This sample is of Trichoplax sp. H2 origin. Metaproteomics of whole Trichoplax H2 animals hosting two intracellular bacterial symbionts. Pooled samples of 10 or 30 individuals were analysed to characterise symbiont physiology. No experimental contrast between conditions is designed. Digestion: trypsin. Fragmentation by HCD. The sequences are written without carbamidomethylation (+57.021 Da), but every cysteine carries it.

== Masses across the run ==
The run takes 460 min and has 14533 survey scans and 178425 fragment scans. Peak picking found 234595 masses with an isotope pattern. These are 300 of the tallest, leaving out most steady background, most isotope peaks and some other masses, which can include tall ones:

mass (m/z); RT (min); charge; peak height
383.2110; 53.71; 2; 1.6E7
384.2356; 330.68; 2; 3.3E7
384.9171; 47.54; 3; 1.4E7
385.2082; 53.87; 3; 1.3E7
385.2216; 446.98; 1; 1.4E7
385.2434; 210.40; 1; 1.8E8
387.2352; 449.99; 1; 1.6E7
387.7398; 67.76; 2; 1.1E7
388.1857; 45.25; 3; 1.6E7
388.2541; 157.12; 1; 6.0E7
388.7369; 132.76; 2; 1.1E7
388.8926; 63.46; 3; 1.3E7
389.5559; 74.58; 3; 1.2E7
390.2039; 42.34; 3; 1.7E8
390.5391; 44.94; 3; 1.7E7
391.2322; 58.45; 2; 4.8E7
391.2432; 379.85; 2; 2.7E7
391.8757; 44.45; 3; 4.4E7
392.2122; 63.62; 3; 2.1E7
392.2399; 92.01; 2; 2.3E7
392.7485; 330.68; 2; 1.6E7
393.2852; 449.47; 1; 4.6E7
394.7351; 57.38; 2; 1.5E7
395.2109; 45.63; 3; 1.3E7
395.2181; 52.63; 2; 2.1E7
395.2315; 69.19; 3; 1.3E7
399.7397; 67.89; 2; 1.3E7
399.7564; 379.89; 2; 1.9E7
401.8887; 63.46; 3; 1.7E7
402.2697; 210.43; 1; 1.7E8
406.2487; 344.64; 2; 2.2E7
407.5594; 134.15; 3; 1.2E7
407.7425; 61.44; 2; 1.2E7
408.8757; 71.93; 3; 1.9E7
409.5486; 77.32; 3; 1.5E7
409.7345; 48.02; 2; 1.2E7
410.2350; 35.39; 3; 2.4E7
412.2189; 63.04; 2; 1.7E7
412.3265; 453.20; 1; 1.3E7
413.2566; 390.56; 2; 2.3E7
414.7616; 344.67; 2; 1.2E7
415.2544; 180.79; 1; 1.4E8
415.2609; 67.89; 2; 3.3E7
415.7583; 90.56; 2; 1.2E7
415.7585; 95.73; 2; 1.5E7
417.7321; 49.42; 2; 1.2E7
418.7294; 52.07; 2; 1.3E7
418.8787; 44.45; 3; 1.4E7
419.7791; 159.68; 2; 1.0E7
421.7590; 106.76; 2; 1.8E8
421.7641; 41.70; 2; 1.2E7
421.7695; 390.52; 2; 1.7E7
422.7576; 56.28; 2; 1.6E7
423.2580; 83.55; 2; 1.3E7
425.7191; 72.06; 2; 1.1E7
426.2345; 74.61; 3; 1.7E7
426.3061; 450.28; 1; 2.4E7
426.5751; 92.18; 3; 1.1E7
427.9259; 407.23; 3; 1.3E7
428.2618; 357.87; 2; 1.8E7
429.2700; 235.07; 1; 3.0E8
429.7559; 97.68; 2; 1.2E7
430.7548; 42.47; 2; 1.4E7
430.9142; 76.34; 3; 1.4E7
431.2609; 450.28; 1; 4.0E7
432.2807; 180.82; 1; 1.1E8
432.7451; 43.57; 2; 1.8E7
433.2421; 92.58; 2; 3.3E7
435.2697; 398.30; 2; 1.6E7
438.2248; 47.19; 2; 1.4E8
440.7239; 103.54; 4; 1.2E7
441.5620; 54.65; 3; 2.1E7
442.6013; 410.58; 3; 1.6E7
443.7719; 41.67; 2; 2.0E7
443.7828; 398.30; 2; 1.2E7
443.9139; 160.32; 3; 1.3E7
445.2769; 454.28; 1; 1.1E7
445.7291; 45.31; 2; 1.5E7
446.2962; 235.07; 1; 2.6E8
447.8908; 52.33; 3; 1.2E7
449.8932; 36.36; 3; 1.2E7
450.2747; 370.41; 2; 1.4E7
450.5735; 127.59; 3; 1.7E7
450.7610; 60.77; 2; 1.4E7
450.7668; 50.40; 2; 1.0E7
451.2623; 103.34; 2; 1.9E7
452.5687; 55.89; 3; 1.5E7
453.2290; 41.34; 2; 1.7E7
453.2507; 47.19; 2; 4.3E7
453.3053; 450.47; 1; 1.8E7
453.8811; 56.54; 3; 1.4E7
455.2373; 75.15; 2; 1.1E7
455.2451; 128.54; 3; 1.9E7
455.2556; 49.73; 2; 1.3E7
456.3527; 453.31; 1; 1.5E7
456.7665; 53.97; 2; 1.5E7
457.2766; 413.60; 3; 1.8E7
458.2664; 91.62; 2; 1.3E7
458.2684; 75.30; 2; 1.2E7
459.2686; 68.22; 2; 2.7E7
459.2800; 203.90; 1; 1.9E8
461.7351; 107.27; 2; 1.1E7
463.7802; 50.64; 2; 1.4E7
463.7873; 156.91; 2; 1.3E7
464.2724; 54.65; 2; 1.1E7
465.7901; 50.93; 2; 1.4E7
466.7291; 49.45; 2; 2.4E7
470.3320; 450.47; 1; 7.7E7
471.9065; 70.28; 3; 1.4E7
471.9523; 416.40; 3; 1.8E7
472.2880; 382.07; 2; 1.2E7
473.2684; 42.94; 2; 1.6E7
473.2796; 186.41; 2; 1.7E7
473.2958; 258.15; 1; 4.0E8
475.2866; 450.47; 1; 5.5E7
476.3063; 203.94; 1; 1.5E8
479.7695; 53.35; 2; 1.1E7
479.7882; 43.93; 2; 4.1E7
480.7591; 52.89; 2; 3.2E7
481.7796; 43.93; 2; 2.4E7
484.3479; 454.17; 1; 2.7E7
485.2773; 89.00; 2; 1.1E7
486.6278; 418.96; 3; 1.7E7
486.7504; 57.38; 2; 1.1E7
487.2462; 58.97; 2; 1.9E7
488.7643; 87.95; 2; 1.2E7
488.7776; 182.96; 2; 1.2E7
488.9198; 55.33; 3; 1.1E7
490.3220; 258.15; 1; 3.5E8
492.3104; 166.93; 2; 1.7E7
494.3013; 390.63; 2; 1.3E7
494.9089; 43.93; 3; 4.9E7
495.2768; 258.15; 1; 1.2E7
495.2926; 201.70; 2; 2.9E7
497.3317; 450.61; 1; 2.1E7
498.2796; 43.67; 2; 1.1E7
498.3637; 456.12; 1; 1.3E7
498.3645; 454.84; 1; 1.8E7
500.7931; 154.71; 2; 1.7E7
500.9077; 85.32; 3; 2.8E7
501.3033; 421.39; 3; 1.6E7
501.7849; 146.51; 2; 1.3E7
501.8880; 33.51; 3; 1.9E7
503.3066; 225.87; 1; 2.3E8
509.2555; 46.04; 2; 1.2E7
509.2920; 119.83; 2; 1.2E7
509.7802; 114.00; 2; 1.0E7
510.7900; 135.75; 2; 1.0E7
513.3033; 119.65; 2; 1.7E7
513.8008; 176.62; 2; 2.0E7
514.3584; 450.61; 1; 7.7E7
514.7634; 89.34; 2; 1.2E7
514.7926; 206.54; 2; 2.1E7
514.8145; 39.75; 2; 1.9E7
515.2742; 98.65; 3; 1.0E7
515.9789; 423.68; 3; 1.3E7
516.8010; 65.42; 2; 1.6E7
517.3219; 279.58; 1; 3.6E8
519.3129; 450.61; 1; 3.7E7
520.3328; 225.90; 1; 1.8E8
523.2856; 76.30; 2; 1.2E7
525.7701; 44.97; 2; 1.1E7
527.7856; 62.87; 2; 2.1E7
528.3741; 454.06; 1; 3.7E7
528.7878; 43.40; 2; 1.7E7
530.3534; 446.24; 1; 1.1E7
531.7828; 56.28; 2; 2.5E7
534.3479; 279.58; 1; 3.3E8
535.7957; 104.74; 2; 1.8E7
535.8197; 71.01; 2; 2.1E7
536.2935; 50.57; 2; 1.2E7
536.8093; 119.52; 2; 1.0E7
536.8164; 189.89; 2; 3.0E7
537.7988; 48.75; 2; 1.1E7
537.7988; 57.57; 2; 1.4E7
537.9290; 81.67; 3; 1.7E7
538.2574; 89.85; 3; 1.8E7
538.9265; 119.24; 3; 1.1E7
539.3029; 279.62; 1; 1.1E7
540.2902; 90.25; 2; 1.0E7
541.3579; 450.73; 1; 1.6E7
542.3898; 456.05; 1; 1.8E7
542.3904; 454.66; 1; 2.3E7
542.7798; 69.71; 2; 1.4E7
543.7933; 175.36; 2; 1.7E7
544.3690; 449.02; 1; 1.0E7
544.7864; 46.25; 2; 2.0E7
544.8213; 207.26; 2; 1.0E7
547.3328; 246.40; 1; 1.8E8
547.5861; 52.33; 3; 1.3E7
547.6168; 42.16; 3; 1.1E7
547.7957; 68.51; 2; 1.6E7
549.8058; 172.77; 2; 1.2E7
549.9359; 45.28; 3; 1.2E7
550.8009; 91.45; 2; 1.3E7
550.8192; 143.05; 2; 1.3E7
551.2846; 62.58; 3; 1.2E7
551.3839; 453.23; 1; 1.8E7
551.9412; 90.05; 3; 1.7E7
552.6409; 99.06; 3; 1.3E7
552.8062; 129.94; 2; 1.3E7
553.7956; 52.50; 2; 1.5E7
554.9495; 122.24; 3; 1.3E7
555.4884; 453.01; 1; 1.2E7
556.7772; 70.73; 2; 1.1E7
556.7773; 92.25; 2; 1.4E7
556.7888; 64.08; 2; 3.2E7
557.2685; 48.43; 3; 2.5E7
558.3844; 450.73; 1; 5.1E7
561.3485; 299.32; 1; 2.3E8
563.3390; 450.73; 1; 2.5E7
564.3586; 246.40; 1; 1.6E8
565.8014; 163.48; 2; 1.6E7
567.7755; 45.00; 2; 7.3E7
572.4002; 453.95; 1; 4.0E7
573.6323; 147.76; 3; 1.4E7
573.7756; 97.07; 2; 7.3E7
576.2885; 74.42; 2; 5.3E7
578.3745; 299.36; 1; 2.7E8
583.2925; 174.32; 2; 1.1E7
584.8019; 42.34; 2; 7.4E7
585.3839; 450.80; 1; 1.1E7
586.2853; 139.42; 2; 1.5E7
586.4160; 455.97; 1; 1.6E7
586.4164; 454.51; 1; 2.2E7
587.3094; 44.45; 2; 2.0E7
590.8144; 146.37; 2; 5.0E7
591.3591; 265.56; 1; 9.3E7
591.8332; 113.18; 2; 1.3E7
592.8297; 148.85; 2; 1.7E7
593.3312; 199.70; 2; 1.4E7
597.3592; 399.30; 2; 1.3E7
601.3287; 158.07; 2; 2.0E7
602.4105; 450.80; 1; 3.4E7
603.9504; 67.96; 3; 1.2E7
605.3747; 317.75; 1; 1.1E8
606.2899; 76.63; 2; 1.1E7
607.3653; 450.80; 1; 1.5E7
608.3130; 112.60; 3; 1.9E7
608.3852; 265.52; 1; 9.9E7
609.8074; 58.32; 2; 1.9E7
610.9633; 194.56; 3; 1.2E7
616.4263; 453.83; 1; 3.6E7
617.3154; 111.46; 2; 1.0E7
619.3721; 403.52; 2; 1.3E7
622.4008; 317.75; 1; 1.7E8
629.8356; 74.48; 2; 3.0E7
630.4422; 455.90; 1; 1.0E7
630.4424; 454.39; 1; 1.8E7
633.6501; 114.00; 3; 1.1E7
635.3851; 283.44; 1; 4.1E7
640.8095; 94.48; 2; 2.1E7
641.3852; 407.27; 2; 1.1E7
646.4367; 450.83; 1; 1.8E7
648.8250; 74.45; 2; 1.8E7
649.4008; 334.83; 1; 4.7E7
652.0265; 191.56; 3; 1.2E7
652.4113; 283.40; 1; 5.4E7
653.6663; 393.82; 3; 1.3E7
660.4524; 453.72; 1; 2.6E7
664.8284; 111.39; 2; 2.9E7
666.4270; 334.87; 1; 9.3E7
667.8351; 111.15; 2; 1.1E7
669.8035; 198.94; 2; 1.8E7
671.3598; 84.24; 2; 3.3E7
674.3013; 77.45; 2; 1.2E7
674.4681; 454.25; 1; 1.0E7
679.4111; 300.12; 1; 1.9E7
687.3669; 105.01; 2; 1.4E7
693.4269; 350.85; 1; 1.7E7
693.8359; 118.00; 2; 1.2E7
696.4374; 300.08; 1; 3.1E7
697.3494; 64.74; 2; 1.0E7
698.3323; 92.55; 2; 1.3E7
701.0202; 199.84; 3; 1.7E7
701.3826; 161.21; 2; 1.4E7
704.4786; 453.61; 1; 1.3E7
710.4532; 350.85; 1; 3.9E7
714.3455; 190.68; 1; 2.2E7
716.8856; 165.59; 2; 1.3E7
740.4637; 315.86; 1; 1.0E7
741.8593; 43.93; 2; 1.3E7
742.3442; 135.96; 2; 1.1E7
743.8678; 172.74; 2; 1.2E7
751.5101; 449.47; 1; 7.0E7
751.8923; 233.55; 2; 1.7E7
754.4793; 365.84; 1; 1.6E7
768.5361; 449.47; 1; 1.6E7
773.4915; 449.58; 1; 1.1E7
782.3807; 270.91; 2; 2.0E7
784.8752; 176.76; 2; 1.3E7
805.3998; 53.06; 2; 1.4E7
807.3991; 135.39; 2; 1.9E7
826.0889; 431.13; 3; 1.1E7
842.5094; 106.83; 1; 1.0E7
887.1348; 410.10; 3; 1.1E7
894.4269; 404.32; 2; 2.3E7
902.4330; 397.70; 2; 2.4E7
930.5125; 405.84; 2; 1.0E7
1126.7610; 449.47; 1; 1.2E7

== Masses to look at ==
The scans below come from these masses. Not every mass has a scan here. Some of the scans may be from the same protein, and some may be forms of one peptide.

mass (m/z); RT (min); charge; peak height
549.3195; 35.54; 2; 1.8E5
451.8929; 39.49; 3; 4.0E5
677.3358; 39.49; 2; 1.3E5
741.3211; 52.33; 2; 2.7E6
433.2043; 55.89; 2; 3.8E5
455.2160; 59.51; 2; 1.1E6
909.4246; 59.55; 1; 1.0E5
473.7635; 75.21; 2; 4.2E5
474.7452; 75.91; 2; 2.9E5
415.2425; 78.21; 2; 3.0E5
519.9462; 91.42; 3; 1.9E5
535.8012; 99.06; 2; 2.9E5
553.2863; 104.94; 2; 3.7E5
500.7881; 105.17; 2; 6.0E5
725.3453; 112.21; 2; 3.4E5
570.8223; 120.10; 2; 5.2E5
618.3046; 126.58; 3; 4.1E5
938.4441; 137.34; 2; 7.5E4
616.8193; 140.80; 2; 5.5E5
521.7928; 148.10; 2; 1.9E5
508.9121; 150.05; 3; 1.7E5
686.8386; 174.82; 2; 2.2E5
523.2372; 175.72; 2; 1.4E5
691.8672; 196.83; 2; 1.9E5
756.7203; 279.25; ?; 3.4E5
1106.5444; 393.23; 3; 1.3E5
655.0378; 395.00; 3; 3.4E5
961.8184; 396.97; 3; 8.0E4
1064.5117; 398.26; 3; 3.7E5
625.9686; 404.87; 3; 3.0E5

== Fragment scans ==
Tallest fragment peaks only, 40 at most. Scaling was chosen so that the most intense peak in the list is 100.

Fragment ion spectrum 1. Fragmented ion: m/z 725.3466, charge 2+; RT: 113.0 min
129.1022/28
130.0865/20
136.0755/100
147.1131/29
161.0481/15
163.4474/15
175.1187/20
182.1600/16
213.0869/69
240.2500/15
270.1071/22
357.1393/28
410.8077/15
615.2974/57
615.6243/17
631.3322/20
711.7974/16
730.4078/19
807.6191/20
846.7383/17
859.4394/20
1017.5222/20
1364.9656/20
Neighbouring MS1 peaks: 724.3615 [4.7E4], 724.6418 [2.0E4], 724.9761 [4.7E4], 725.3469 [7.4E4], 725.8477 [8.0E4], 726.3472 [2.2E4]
Fragment annotation: y1 +K at 147.1131; y5 at 631.3322; y6 +V at 730.4078; y7 +E at 859.4394; y9 +SA at 1017.5222; y11^2 +PD at 615.2974; y1-18 at 129.1022; y1-17 at 130.0865; internal PD at 213.0869; internal GPD at 270.1071; internal GPDS at 357.1393; immonium Y at 136.0755
Proposed peptide: YGPDSAEVNEQIK
Chance of being right: 99%
Protein: Extracellular Endonuclease subunit A domain-containing protein (TRIADDRAFT_58865, B3S3W0, Trichoplax adhaerens)

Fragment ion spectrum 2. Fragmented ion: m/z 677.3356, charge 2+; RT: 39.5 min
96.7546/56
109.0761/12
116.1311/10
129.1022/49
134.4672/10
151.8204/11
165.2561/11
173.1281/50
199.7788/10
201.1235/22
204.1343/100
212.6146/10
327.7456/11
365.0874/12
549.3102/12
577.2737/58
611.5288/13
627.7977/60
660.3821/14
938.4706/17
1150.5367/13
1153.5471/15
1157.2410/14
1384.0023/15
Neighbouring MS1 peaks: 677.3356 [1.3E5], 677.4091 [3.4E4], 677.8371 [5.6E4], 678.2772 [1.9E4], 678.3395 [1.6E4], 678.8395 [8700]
Fragment annotation: y2 +GK at 204.1343; y10 at 1153.5471; y10^2 at 577.2737; y11^2 +T at 627.7977; b2 +VT at 201.1235; b10 at 1150.5367; y1-18 at 129.1022; a2 at 173.1281
Proposed peptide: VTSQTFKNEDGK
Chance of being right: 90%
Protein: Uncharacterized protein (TRIADDRAFT_59044, B3S4D3, Trichoplax adhaerens)

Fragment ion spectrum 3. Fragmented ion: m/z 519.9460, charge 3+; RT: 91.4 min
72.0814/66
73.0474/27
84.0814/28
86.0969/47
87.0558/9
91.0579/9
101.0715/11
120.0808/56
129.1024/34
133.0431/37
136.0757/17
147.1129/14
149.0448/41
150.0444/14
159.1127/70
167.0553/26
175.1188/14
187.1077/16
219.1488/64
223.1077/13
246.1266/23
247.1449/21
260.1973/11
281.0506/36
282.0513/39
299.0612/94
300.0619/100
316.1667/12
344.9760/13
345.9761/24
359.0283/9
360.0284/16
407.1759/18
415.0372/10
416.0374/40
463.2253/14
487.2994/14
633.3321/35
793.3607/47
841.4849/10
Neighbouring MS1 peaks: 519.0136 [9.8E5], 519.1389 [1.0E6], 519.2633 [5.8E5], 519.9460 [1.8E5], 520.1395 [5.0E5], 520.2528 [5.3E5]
Fragment annotation: y1 +R at 175.1188; y4 +PSK at 487.2994; y8 at 841.4849; b2 +SV at 187.1077; a2 at 159.1127; immonium V at 72.0814; immonium K-17 at 84.0814; immonium L/I at 86.0969; immonium Q at 101.0715
Proposed peptide: SVSSQDLSGPIPSKR
Chance of being right: 90%
Protein: Uncharacterized protein (TRIADDRAFT_59044, B3S4D3, Trichoplax adhaerens)
Another precursor seems to contribute: FVCLGGSSGR [z=2] - b2 at 247.1449; b3 at 407.1759; y5 at 463.2253; y7 at 633.3321; y8 at 793.3607

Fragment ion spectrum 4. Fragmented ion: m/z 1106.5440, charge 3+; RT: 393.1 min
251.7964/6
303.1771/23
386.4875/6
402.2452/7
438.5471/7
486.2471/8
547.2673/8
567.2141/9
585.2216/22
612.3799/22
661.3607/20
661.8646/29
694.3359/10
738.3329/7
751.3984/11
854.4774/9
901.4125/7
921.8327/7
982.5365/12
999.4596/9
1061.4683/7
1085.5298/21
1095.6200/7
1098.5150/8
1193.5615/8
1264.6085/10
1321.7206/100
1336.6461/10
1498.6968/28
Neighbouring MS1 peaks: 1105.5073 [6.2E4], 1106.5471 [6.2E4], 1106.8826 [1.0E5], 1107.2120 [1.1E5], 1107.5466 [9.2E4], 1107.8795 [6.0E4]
Fragment annotation: y2 +QR at 303.1771; y3 +V at 402.2452; y5 +PL at 612.3799; y7 +QN at 854.4774; y8 +Q at 982.5365; y9 +L at 1095.6200; y11 +PE at 1321.7206; y11^2 at 661.3607; y11^2 13C at 661.8646
Proposed peptide: KMDLDNSGSLSVDEFMNLPELQQNPLVQR
Chance of being right: 90%
Protein: EF-hand domain-containing protein (TRIADDRAFT_49810, B3RJK3, Trichoplax adhaerens)

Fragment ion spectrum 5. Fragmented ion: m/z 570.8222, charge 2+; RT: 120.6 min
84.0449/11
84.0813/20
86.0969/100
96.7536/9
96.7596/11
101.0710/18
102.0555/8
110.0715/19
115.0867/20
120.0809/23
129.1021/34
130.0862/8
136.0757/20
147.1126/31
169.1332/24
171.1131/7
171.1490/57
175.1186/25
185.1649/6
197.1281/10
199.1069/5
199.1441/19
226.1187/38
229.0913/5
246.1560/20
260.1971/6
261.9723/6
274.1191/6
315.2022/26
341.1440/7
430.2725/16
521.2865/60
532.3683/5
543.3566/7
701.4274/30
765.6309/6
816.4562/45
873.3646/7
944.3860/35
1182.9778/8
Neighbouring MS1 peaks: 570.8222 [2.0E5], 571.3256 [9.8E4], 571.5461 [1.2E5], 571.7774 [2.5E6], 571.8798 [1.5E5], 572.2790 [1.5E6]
Fragment annotation: y1 +R at 175.1186; y2 +A at 246.1560; y4 +LA at 430.2725; y5 +I at 543.3566; y7 +SA at 701.4274; y8 +D at 816.4562; y10^2 +PQ at 521.2865; b2 +VP at 197.1281; a2 at 169.1332; internal PQ at 226.1187; internal PQD at 341.1440; immonium Q-17 at 84.0449; immonium L/I at 86.0969; immonium Q at 101.0710
Proposed peptide: VPQDSAILAAR
Chance of being right: 99%
Protein: Extracellular Endonuclease subunit A domain-containing protein (TRIADDRAFT_58865, B3S3W0, Trichoplax adhaerens)

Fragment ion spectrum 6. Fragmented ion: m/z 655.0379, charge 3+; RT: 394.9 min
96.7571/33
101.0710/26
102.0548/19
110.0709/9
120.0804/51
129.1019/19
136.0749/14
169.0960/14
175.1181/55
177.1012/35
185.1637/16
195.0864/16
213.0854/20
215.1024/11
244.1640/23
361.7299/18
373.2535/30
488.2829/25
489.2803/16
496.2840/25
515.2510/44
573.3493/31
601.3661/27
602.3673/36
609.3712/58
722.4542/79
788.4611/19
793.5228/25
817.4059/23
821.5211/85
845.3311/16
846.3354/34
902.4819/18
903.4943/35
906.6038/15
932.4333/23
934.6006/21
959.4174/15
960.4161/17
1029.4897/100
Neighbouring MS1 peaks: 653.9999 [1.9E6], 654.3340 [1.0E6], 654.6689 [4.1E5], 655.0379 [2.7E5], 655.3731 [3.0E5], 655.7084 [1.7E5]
Fragment annotation: y1 +R at 175.1181; y4 +WIV at 573.3493; y6 +ED at 817.4059; y7 +D at 932.4333; y8 +P at 1029.4897; y8^2 at 515.2510; b4 at 496.2840; b5 +I at 609.3712; b6 +I at 722.4542; b6^2 at 361.7299; b7 +V at 821.5211; b8 +L at 934.6006; a7 at 793.5228; a8 at 906.6038; internal PD at 213.0854; immonium E at 102.0548
Proposed peptide: RIPEIIVLPDEDWIVR
Chance of being right: 99%
Protein: Extracellular Endonuclease subunit A domain-containing protein (TRIADDRAFT_58865, B3S3W0, Trichoplax adhaerens)

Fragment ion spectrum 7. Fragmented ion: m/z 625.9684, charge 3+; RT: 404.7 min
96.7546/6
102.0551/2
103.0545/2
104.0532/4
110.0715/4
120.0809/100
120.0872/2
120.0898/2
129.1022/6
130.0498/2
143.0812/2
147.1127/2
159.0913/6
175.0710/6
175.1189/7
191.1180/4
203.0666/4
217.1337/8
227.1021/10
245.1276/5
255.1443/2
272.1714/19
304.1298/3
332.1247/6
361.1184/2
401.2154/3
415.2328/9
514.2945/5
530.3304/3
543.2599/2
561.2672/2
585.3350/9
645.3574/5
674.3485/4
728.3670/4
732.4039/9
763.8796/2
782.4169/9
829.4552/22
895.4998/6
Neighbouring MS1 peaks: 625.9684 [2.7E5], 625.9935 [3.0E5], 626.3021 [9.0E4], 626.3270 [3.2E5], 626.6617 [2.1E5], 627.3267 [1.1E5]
Fragment annotation: y1 +R at 175.1189; y4 +LLE at 530.3304; y5 +D at 645.3574; y6 +H at 782.4169; y7 +L at 895.4998; y12^2 at 728.3670; y13^2 +A at 763.8796; b2 +DS at 203.0666; b3-18 at 332.1247; a2 at 175.0710; internal MND at 361.1184; immonium E at 102.0551; immonium M at 104.0532; immonium H at 110.0715; immonium F at 120.0809
Proposed peptide: DSFASMNDILHDLLER
Chance of being right: 99%
Protein: Uncharacterized protein (TRIADDRAFT_59044, B3S4D3, Trichoplax adhaerens)
Another precursor seems to contribute: QGFIDLPEFPFALEPR [z=3] - y2 at 272.1714; y3 at 401.2154; b5 at 561.2672; y5 at 585.3350; b6 at 674.3485; y6 at 732.4039; y7 at 829.4552

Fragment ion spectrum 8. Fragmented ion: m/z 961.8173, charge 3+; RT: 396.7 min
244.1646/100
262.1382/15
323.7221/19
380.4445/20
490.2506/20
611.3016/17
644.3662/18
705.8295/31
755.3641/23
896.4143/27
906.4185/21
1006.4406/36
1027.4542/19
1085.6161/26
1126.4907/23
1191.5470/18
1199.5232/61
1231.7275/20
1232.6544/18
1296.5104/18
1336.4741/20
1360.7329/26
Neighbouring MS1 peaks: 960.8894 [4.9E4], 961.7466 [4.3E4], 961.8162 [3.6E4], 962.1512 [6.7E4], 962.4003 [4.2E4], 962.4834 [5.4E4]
Fragment annotation: y2 +PK at 244.1646; y6 at 644.3662; y10 at 1085.6161; y12 +QF at 1360.7329; b8 at 1006.4406
Proposed peptide: LDRFEDETPYGTVQFTNIIATLDPK
Chance of being right: 60%
Protein: Glutaminyl-peptide cyclotransferase (TRIADDRAFT_20276, B3RJS8, Trichoplax adhaerens), if the peptide is right

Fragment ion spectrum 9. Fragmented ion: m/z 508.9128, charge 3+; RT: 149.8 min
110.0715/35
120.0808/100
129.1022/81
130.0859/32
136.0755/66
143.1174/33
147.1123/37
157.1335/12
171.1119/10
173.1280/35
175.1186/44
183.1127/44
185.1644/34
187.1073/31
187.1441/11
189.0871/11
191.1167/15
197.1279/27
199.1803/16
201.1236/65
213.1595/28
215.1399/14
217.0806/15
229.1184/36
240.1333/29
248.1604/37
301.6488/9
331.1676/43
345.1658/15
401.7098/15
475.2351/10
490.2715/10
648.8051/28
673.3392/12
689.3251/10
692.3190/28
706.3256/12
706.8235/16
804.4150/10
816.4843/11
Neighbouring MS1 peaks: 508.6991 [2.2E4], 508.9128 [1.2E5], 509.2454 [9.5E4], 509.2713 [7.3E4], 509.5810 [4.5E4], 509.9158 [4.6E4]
Fragment annotation: y1 +K at 147.1123; y2 +T at 248.1604; y5 +WEE at 692.3190; y7^2 +KE at 475.2351; y10^2 +AFE at 648.8051; y11^2 +D at 706.3256; b2 +LD at 229.1184; y1-18 at 129.1022; y1-17 at 130.0859; a2 at 201.1236; immonium F at 120.0808; y11^2 13C at 706.8235
Proposed peptide: LDAFEKEWEETK
Chance of being right: 99%
Protein: Glucosidase 2 subunit beta (TRIADDRAFT_64136, B3S3S3, Trichoplax adhaerens)

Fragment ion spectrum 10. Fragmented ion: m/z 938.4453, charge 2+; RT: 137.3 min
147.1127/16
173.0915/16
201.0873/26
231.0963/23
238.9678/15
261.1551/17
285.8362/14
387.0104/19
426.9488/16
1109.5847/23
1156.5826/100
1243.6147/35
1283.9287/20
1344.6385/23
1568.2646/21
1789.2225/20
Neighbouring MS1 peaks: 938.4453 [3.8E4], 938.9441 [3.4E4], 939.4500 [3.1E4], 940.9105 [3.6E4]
Fragment annotation: y1 +K at 147.1127; y2 +N at 261.1551; y10 at 1156.5826; y11 +S at 1243.6147; b2 +AE at 201.0873; a2 at 173.0915; internal ET at 231.0963
Proposed peptide: AETETTSPEGLQEEINK
Chance of being right: 90%
Protein: Phosphoacetylglucosamine mutase (TRIADDRAFT_28324, B3S2Y2, Trichoplax adhaerens)

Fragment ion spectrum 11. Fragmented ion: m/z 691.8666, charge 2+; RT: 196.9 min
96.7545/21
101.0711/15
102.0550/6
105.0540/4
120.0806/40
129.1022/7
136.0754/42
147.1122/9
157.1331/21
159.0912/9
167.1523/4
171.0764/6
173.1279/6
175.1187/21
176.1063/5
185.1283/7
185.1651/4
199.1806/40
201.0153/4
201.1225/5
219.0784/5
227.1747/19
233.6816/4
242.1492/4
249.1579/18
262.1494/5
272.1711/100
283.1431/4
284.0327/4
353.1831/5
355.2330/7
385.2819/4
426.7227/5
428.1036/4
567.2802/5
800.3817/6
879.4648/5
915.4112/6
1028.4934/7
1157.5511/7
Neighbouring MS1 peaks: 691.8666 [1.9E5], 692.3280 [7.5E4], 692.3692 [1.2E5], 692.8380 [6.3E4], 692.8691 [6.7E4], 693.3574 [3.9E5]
Fragment annotation: y1 +R at 175.1187; y2 +P at 272.1711; y7 at 800.3817; y8 +D at 915.4112; y9 +L at 1028.4934; b2 +II at 227.1747; b3 +Q at 355.2330; a2 at 199.1806; internal LA-28 at 157.1331; internal LA at 185.1283; internal IQ at 242.1492; immonium Q at 101.0711
Proposed peptide: IIQLDNLADDPR
Chance of being right: 99%
Protein: Uncharacterized protein (TRIADDRAFT_23229, B3RQP6, Trichoplax adhaerens)

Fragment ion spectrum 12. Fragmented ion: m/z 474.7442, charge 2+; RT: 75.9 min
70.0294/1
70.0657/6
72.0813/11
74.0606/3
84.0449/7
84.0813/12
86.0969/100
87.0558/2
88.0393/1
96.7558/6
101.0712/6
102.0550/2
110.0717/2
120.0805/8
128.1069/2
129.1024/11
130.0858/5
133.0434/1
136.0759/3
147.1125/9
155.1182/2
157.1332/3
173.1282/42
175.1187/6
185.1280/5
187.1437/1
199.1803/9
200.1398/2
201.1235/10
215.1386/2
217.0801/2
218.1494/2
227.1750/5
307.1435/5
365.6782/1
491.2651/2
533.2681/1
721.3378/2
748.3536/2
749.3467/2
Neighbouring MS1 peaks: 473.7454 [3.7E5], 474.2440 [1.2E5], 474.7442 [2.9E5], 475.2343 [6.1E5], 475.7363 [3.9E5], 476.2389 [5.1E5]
Fragment annotation: y1 +K at 147.1125; y2 +C at 307.1435; y4 +AL at 491.2651; b2 +SI at 201.1235; y1-18 at 129.1024; y1-17 at 130.0858; y6-18^2 at 365.6782; a2 at 173.1282; internal AL-28 at 157.1332; internal AL at 185.1280; immonium E-18 at 84.0449; immonium K-17 at 84.0813; immonium L/I at 86.0969; immonium Q at 101.0712; immonium E at 102.0550; immonium C(cam) at 133.0434
Proposed peptide: SIQEALCK
Chance of being right: 98%
Protein: Uncharacterized protein (TRIADDRAFT_59044, B3S4D3, Trichoplax adhaerens)

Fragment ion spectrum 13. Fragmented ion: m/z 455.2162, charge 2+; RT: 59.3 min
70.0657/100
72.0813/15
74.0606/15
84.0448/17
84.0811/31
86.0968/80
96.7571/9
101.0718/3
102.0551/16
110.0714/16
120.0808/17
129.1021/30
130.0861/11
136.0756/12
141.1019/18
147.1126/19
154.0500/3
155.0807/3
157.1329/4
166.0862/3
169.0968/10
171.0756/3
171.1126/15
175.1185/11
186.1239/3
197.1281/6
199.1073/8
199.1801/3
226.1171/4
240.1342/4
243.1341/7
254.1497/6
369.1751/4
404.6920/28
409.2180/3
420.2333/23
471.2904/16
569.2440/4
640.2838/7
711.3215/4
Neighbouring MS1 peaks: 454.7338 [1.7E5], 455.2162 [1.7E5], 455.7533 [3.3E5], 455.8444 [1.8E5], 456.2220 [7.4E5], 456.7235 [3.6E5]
Fragment annotation: y1 +R at 175.1185; y3 +FS at 409.2180; y4 +C at 569.2440; y5 +A at 640.2838; y6 +A at 711.3215; y7^2 +P at 404.6920; b2 +TP at 199.1073; a1 at 74.0606; a2 at 171.1126; internal PAA at 240.1342; immonium P at 70.0657; immonium F at 120.0808
Proposed peptide: TPAACFSR
Chance of being right: 99%
Protein: Glucosidase 2 subunit beta (TRIADDRAFT_64136, B3S3S3, Trichoplax adhaerens)

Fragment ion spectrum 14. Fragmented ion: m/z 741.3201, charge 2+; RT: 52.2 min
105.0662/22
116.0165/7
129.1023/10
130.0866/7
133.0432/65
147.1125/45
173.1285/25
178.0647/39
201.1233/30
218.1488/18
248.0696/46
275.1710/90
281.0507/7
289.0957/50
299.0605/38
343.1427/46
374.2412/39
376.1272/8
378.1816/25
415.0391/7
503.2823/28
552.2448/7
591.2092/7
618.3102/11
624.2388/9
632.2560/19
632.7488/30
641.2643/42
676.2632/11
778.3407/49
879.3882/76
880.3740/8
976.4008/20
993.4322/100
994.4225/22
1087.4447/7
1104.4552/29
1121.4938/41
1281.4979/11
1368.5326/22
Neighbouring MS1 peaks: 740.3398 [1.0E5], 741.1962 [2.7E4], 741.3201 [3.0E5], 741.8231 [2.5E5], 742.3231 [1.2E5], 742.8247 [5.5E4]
Fragment annotation: y1 +K at 147.1125; y2 +A at 218.1488; y3 +G at 275.1710; y4 +V at 374.2412; y5 +E at 503.2823; y6 +D at 618.3102; y7 +C at 778.3407; y8 +T at 879.3882; y9 +N at 993.4322; y10 +Q at 1121.4938; y11^2 +C at 641.2643; b2 +IS at 201.1233; y1-18 at 129.1023; y1-17 at 130.0866; y9-17 at 976.4008; y10-17 at 1104.4552; y10-18^2 at 552.2448; y11-18^2 at 632.2560; y11-17^2 at 632.7488; y12-17^2 at 676.2632; b3-18 at 343.1427; a2 at 173.1285; internal SC at 248.0696; internal CQ at 289.0957; internal SCQ at 376.1272; immonium C(cam) at 133.0432
Proposed peptide: ISCQNTCDEVGAK
Chance of being right: 99%
Protein: Glucosidase 2 subunit beta (TRIADDRAFT_64136, B3S3S3, Trichoplax adhaerens)

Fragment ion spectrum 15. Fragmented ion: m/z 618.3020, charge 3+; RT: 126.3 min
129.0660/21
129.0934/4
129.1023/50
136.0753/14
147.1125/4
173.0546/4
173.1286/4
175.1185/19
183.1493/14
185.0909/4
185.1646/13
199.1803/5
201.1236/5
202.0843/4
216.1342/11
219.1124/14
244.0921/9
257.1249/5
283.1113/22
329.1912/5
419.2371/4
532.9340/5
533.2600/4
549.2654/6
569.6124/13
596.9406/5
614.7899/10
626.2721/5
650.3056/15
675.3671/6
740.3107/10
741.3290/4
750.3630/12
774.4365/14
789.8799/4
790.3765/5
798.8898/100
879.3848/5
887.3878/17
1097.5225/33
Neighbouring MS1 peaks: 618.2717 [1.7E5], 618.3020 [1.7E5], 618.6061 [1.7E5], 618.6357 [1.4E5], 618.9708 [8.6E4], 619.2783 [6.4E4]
Fragment annotation: y1 +R at 175.1185; y3 +PF at 419.2371; y10^2 at 614.7899; y11^2 +A at 650.3056; y13^2 +SL at 750.3630; y14^2 +P at 798.8898; b2 +GA at 129.0660; b3 +Q at 257.1249; y14-18^2 at 789.8799; y14-17^2 at 790.3765; internal SL-28 at 173.1286; internal PS at 185.0909; internal SL at 201.1236; immonium Y at 136.0753
Proposed peptide: GAQPSLASNYDSSRPFR
Chance of being right: 90%
Protein: Glucosidase 2 subunit beta (TRIADDRAFT_64136, B3S3S3, Trichoplax adhaerens)

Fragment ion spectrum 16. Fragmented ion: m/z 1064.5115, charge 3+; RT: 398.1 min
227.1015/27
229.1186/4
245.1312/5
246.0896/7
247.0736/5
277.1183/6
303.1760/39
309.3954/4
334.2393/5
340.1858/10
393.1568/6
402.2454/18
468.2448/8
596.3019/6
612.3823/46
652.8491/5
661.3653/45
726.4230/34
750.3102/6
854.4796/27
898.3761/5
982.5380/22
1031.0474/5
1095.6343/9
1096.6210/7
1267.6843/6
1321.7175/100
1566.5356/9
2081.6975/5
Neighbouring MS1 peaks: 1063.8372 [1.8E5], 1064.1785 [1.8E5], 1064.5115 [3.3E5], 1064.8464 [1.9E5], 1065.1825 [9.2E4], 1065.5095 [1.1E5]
Fragment annotation: y2 +QR at 303.1760; y3 +V at 402.2454; y5 +PL at 612.3823; y6 +N at 726.4230; y7 +Q at 854.4796; y8 +Q at 982.5380; y9 +L at 1095.6343; y11 +PE at 1321.7175; y11^2 at 661.3653; b2 +MD at 247.0736; y11-17^2 at 652.8491; internal PE at 227.1015; internal DL at 229.1186; internal MN at 246.0896; internal EF at 277.1183; internal LPE at 340.1858; internal FMN at 393.1568; internal PELQ at 468.2448; internal PELQQ at 596.3019
Proposed peptide: MDLDNSGSLSVDEFMNLPELQQNPLVQR picked at isotope +2
Chance of being right: 80%
Protein: EF-hand domain-containing protein (TRIADDRAFT_49810, B3RJK3, Trichoplax adhaerens), if the peptide is right

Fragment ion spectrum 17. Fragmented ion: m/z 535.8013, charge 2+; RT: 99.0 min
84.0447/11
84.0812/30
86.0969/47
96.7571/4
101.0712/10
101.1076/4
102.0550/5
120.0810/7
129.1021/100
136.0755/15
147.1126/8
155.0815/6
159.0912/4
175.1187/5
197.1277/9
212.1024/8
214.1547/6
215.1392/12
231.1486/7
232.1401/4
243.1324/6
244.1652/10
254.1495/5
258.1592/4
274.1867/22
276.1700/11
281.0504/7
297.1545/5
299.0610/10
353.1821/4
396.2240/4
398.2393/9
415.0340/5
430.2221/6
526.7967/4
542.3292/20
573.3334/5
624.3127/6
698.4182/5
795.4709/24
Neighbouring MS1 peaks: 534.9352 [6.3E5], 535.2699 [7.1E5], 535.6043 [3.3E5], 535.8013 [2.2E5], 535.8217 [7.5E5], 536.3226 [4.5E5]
Fragment annotation: y1 +R at 175.1187; y2 +V at 274.1867; y5 +AID at 573.3334; b3-17 at 353.1821; a1 at 101.0712; a2 at 214.1547; parent-18^2 at 526.7967; immonium Q-17 at 84.0447; immonium L/I at 86.0969
Proposed peptide: QLQQAIDVR
Chance of being right: 90%
Protein: RanBD1 domain-containing protein (TRIADDRAFT_58839, B3S3T5, Trichoplax adhaerens)

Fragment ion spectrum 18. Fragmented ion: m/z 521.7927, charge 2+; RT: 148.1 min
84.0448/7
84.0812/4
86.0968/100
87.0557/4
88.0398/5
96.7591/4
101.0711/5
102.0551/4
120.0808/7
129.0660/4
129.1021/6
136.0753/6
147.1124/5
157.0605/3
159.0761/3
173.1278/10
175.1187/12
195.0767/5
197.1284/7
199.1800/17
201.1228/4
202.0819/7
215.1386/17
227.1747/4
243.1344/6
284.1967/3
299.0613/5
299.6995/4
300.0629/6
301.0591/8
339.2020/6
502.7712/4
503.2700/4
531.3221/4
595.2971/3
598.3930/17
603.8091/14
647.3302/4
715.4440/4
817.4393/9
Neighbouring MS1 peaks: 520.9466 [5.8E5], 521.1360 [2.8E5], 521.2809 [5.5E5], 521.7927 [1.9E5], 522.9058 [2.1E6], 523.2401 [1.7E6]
Fragment annotation: y1 +K at 147.1124; y5 at 598.3930; y5^2 at 299.6995; y1-18 at 129.1021; a1 at 102.0551; internal PIQ at 339.2020; immonium E-18 at 84.0448; immonium K-17 at 84.0812; immonium L/I at 86.0968; immonium D at 88.0398; immonium Q at 101.0711
Proposed peptide: ETDVPIQLK
Chance of being right: 45%
Alternatives: ETDVPLQLK (prob. 45%)
Protein: Cytochrome P450 (TRIADDRAFT_24809, B3RXI3, Trichoplax adhaerens)

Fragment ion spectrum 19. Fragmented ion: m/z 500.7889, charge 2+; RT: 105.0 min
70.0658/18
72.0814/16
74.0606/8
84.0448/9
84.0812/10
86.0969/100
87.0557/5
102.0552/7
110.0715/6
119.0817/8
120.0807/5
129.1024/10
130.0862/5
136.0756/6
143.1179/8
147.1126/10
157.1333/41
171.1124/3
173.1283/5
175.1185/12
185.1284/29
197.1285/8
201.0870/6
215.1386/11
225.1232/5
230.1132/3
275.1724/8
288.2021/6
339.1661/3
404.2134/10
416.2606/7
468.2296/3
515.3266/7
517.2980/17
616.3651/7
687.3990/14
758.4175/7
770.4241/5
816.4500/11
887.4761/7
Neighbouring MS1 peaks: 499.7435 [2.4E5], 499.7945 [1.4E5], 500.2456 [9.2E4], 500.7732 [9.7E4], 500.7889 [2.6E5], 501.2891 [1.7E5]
Fragment annotation: y1 +K at 147.1126; y3 +GA at 275.1724; y4 +E at 404.2134; y5 +I at 517.2980; y6 +V at 616.3651; y7 +A at 687.3990; y8 +E at 816.4500; y9 +A at 887.4761; b2 +LA at 185.1284; y1-18 at 129.1024; y1-17 at 130.0862; a2 at 157.1333; internal AV-28 at 143.1179; internal AV at 171.1124; internal AE at 201.0870; immonium V at 72.0814; immonium E-18 at 84.0448; immonium K-17 at 84.0812; immonium L/I at 86.0969; immonium E at 102.0552
Proposed peptide: LAEAVIEGAK
Chance of being right: 99%
Protein: Phosphoacetylglucosamine mutase (TRIADDRAFT_28324, B3S2Y2, Trichoplax adhaerens)

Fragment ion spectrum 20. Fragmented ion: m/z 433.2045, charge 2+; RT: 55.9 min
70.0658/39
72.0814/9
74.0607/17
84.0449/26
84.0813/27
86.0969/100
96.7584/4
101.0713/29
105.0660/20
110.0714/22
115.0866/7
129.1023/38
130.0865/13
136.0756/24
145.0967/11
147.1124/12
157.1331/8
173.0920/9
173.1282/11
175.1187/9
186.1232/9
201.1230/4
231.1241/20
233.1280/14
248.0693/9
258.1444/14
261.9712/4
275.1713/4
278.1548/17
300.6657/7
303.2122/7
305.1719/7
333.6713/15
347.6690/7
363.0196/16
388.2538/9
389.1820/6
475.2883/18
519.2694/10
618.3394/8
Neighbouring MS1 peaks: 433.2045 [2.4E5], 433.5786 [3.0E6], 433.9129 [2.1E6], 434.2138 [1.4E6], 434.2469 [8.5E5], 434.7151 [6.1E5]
Fragment annotation: y1 +R at 175.1187; y4 +CLA at 519.2694; y5 +V at 618.3394; b2 +SC at 248.0693; immonium V at 72.0814; immonium L/I at 86.0969
Proposed peptide: SCVCLAR
Chance of being right: 80%
Protein: Phosphoacetylglucosamine mutase (TRIADDRAFT_28324, B3S2Y2, Trichoplax adhaerens), if the peptide is right

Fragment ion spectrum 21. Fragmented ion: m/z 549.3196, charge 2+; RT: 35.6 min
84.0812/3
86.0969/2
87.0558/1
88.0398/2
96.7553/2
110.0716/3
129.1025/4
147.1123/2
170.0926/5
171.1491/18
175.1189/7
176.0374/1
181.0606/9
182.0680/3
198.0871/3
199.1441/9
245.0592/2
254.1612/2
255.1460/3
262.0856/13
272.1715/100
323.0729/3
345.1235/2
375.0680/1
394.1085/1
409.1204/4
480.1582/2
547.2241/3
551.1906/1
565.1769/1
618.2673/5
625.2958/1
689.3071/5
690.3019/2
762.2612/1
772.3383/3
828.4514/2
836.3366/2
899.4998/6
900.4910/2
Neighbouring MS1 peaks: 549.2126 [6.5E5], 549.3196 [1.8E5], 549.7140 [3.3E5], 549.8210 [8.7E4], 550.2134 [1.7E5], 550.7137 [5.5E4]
Fragment annotation: y1 +K at 147.1123; y7 at 828.4514; y8 +A at 899.4998; b2 +VV at 199.1441; y1-18 at 129.1025; a2 at 171.1491; immonium K-17 at 84.0812; immonium L/I at 86.0969; immonium D at 88.0398; immonium H at 110.0716
Proposed peptide: VVASTDIHKK
Chance of being right: 90%
Protein: EF-hand domain-containing protein (TRIADDRAFT_49810, B3RJK3, Trichoplax adhaerens)
Another precursor seems to contribute: NM[Oxidation]M[Oxidation]AACDPR [z=2] - y1 at 175.1189; b2 at 262.0856; y2 at 272.1715; b3 at 409.1204; b4 at 480.1582; y5 at 618.2673; y6 at 689.3071; y7 at 836.3366

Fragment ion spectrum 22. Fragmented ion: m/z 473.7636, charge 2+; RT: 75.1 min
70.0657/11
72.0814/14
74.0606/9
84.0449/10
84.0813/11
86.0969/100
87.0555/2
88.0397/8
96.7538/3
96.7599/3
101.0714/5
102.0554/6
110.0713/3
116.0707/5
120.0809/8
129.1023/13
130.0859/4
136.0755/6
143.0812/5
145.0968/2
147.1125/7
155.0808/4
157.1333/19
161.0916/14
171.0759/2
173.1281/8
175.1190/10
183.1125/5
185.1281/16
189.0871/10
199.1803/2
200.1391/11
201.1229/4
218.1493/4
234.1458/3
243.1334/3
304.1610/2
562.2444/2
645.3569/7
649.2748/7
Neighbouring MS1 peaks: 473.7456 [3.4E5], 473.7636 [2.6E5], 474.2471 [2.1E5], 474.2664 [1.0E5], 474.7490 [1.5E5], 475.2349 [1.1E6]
Fragment annotation: y1 +K at 147.1125; y2 +A at 218.1493; y6 at 645.3569; b2 +TS at 189.0871; y1-18 at 129.1023; y1-17 at 130.0859; y2-18 at 200.1391; y2-17 at 201.1229; b2-18 at 171.0759; a1 at 74.0606; a2 at 161.0916; internal IA-28 at 157.1333; internal IA at 185.1281; internal EI at 243.1334; immonium E-18 at 84.0449; immonium K-17 at 84.0813; immonium L/I at 86.0969; immonium N at 87.0555; immonium E at 102.0554
Proposed peptide: TSINAEIAK
Chance of being right: 99%
Protein: Uncharacterized protein (TRIADDRAFT_59044, B3S4D3, Trichoplax adhaerens)

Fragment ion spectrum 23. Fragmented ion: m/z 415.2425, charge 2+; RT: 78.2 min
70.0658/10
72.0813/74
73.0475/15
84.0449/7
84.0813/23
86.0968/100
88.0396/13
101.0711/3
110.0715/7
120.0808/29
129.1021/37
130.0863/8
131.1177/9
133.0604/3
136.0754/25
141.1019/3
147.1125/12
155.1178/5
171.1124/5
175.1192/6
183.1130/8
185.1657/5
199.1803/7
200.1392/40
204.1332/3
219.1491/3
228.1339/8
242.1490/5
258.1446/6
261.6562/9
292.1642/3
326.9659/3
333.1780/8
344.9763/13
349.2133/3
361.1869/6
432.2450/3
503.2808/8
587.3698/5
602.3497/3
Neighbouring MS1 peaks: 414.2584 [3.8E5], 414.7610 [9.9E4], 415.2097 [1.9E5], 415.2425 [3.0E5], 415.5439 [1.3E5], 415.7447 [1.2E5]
Fragment annotation: y1 +K at 147.1125; y3 +AD at 333.1780; y4 +V at 432.2450; y5 +A at 503.2808; y6 +V at 602.3497; b2 +NL at 228.1339; y1-18 at 129.1021; y1-17 at 130.0863; y7-18^2 at 349.2133; a2 at 200.1392; internal VA at 171.1124; internal AVA at 242.1490; immonium V at 72.0813; immonium K-17 at 84.0813; immonium L/I at 86.0968; immonium D at 88.0396
Proposed peptide: NLVAVADK
Chance of being right: 99%
Protein: Glucosidase 2 subunit beta (TRIADDRAFT_64136, B3S3S3, Trichoplax adhaerens)

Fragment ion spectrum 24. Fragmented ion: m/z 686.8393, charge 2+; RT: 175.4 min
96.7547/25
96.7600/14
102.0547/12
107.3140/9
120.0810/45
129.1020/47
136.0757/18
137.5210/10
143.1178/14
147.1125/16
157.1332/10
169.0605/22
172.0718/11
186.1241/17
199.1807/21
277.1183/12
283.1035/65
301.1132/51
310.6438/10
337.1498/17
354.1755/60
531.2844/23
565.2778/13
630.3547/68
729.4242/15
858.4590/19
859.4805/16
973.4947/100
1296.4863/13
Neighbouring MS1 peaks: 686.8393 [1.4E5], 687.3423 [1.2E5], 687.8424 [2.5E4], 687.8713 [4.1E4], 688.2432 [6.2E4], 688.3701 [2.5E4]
Fragment annotation: y4 at 531.2844; y5 +V at 630.3547; y6 +V at 729.4242; y7 +E at 858.4590; y8 +D at 973.4947; b3 +EGN at 301.1132; b2-18 at 169.0605; b3-18 at 283.1035; a1 at 102.0547; internal GN at 172.0718
Proposed peptide: EGNVDEVVENLR
Chance of being right: 99%
Protein: Extracellular Endonuclease subunit A domain-containing protein (TRIADDRAFT_58865, B3S3W0, Trichoplax adhaerens)

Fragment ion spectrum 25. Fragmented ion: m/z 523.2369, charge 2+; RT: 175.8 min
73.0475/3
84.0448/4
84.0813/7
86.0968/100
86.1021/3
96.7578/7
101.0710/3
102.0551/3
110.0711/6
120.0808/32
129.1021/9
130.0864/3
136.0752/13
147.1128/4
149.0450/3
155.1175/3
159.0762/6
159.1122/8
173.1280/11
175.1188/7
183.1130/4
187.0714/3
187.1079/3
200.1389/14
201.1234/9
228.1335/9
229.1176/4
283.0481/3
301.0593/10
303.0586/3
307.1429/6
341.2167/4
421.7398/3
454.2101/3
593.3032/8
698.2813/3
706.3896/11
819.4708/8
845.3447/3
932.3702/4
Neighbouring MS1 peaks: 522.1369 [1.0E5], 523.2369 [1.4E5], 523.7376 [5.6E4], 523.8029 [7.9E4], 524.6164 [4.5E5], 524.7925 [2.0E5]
Fragment annotation: y1 +K at 147.1128; y2 +C at 307.1429; y3 +F at 454.2101; y5 +DE at 698.2813; y6 +F at 845.3447; y7 +S at 932.3702; b2 +IS at 201.1234; y1-18 at 129.1021; y1-17 at 130.0864; b2-18 at 183.1130; a2 at 173.1280; immonium E-18 at 84.0448; immonium K-17 at 84.0813; immonium L/I at 86.0968; immonium E at 102.0551; immonium F at 120.0808
Proposed peptide: ISFDEFCK
Chance of being right: 99%
Protein: EF-hand domain-containing protein (TRIADDRAFT_49810, B3RJK3, Trichoplax adhaerens)
Another precursor seems to contribute: NLILSAYPR [z=2] - y1 at 175.1188; b2 at 228.1335; b3 at 341.2167; y5 at 593.3032; y6 at 706.3896; y7 at 819.4708

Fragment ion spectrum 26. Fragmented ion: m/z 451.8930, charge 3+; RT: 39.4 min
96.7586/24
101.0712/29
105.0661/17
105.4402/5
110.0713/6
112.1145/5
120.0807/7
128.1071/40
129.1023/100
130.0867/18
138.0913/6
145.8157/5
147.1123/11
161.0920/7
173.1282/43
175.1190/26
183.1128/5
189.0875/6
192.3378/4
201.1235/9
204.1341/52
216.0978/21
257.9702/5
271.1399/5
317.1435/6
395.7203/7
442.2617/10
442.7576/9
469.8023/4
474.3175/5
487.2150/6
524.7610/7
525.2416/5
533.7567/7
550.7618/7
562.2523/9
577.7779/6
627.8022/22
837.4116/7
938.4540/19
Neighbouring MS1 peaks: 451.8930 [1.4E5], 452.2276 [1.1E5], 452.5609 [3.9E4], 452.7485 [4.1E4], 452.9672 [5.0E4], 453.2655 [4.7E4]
Same neutral mass as scan 2, at another charge and at about the same time. Recurring here: that scan's b2, y2 and y11^2.
Fragment annotation: y1 +K at 147.1123; y2 +G at 204.1341; y5 +NED at 562.2523; y7 +FK at 837.4116; y8 +T at 938.4540; y9^2 +Q at 533.7567; y11^2 +TS at 627.8022; b2 +VT at 201.1235; y1-18 at 129.1023; y1-17 at 130.0867; y9-18^2 at 524.7610; y9-17^2 at 525.2416; b2-18 at 183.1128; a2 at 173.1282; internal TSQ at 317.1435; internal KNED at 487.2150; immonium Q at 101.0712; immonium F at 120.0807
Proposed peptide: VTSQTFKNEDGK
Chance of being right: 99%
Protein: Uncharacterized protein (TRIADDRAFT_59044, B3S4D3, Trichoplax adhaerens)

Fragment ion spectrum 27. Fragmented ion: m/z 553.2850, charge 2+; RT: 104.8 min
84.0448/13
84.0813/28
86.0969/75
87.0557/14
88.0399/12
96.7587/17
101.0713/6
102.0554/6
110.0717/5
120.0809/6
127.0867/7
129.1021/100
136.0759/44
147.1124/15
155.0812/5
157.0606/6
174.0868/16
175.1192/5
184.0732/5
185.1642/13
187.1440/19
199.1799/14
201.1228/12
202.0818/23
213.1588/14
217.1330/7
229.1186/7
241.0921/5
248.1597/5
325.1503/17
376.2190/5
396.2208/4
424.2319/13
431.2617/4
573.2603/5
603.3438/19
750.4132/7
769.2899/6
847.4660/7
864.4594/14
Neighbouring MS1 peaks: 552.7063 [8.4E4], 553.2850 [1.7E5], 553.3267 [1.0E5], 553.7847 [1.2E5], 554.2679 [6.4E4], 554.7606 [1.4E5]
Fragment annotation: y1 +K at 147.1124; y2 +T at 248.1597; y3 +Q at 376.2190; y6 +GGI at 603.3438; y7 +F at 750.4132; y8 +P at 847.4660; y8^2 at 424.2319; b2 +NS at 202.0818; y1-18 at 129.1021; b2-18 at 184.0732; b3-18 at 241.0921; a1 at 87.0557; a2 at 174.0868; immonium Q-17 at 84.0448; immonium K-17 at 84.0813; immonium L/I at 86.0969; immonium Q at 101.0713; immonium F at 120.0809
Proposed peptide: NSGPFGGIQTK
Chance of being right: 99%
Protein: Extracellular Endonuclease subunit A domain-containing protein (TRIADDRAFT_58865, B3S3W0, Trichoplax adhaerens)

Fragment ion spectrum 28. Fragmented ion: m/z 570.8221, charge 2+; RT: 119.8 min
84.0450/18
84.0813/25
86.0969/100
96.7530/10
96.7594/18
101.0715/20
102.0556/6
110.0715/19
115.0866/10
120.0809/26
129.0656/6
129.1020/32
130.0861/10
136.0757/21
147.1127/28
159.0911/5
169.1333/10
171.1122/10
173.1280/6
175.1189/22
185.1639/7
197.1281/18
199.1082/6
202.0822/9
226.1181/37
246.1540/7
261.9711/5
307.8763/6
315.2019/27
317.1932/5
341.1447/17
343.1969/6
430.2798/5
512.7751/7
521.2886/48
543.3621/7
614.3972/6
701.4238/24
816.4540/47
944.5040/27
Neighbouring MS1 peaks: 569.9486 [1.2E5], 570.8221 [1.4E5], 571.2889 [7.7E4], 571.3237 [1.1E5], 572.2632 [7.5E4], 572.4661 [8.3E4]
Same precursor as scan 5. Recurring here: scan 5's b2, y1, y2, y4, y5, y7, y8 and y10^2.
Fragment annotation: y1 +R at 175.1189; y2 +A at 246.1540; y3 +A at 317.1932; y4 +L at 430.2798; y5 +I at 543.3621; y6 +A at 614.3972; y7 +S at 701.4238; y8 +D at 816.4540; y9 +Q at 944.5040; y10^2 +P at 521.2886; b2 +VP at 197.1281; y10-17^2 at 512.7751; a2 at 169.1333; internal PQ at 226.1181; internal PQD at 341.1447; immonium Q-17 at 84.0450; immonium L/I at 86.0969; immonium Q at 101.0715
Proposed peptide: VPQDSAILAAR
Chance of being right: 99%
Protein: Extracellular Endonuclease subunit A domain-containing protein (TRIADDRAFT_58865, B3S3W0, Trichoplax adhaerens)

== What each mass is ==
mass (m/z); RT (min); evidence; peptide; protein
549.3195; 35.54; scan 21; VVASTDIHKK; EF-hand domain-containing protein (B3RJK3)
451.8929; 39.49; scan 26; VTSQTFKNEDGK; Uncharacterized protein (B3S4D3)
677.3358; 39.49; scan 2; VTSQTFKNEDGK; Uncharacterized protein (B3S4D3)
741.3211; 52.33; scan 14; ISCQNTCDEVGAK; Glucosidase 2 subunit beta (B3S3S3)
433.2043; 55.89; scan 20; SCVCLAR (uncertain); Phosphoacetylglucosamine mutase (B3S2Y2), if the peptide is right
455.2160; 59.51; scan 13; TPAACFSR; Glucosidase 2 subunit beta (B3S3S3)
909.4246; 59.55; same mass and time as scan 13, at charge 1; TPAACFSR; Glucosidase 2 subunit beta (B3S3S3)
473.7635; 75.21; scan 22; TSINAEIAK; Uncharacterized protein (B3S4D3)
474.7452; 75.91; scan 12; SIQEALCK; Uncharacterized protein (B3S4D3)
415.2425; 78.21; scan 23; NLVAVADK; Glucosidase 2 subunit beta (B3S3S3)
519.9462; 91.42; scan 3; SVSSQDLSGPIPSKR; Uncharacterized protein (B3S4D3)
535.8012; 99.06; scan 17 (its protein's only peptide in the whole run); QLQQAIDVR; RanBD1 domain-containing protein (B3S3T5) (rests on one peptide)
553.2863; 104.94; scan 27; NSGPFGGIQTK; Extracellular Endonuclease subunit A domain-containing protein (B3S3W0)
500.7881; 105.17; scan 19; LAEAVIEGAK; Phosphoacetylglucosamine mutase (B3S2Y2)
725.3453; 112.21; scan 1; YGPDSAEVNEQIK; Extracellular Endonuclease subunit A domain-containing protein (B3S3W0)
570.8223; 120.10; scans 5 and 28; VPQDSAILAAR; Extracellular Endonuclease subunit A domain-containing protein (B3S3W0)
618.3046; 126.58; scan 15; GAQPSLASNYDSSRPFR; Glucosidase 2 subunit beta (B3S3S3)
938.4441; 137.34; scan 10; AETETTSPEGLQEEINK; Phosphoacetylglucosamine mutase (B3S2Y2)
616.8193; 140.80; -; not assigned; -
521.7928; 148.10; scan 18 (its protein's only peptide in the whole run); ETDVPIQLK (I or L uncertain); Cytochrome P450 (B3RXI3) (rests on one peptide)
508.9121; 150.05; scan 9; LDAFEKEWEETK; Glucosidase 2 subunit beta (B3S3S3)
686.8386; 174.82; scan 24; EGNVDEVVENLR; Extracellular Endonuclease subunit A domain-containing protein (B3S3W0)
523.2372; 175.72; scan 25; ISFDEFCK; EF-hand domain-containing protein (B3RJK3)
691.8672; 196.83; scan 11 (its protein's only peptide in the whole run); IIQLDNLADDPR; Uncharacterized protein (B3RQP6) (rests on one peptide)
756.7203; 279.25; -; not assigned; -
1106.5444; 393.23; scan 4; KMDLDNSGSLSVDEFMNLPELQQNPLVQR; EF-hand domain-containing protein (B3RJK3)
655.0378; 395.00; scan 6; RIPEIIVLPDEDWIVR; Extracellular Endonuclease subunit A domain-containing protein (B3S3W0)
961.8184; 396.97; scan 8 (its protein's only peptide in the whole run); LDRFEDETPYGTVQFTNIIATLDPK (uncertain); Glutaminyl-peptide cyclotransferase (B3RJS8), if the peptide is right (rests on one peptide)
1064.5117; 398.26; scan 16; MDLDNSGSLSVDEFMNLPELQQNPLVQR picked at isotope +2 (uncertain); EF-hand domain-containing protein (B3RJK3), if the peptide is right
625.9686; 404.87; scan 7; DSFASMNDILHDLLER; Uncharacterized protein (B3S4D3)

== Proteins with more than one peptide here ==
- Scans 1, 5, 6, 24, 27 and 28: 5 peptides of Extracellular Endonuclease subunit A domain-containing protein (TRIADDRAFT_58865, B3S3W0, Trichoplax adhaerens). These scans cover residues 281-293, 349-371, 396-411 and 506-516 of its 821 residues.
- Scans 2, 3, 7, 12, 22 and 26: 5 peptides of Uncharacterized protein (TRIADDRAFT_59044, B3S4D3, Trichoplax adhaerens). These scans cover residues 51-59, 289-296, 468-482, 1159-1170 and 1199-1214 of its 1241 residues.
- Scans 4, 21 and 25: 3 peptides of EF-hand domain-containing protein (TRIADDRAFT_49810, B3RJK3, Trichoplax adhaerens). These scans cover residues 19-47 and 138-155 of its 160 residues. Scan 16 may belong here too.
- Scans 9, 13, 14, 15 and 23: 5 peptides of Glucosidase 2 subunit beta (TRIADDRAFT_64136, B3S3S3, Trichoplax adhaerens). These scans cover residues 33-49, 121-133, 202-213, 356-363 and 498-505 of its 514 residues.
- Scans 10 and 19: 2 peptides of Phosphoacetylglucosamine mutase (TRIADDRAFT_28324, B3S2Y2, Trichoplax adhaerens). These scans cover residues 137-146 and 463-479 of its 537 residues. Scan 20 may belong here too.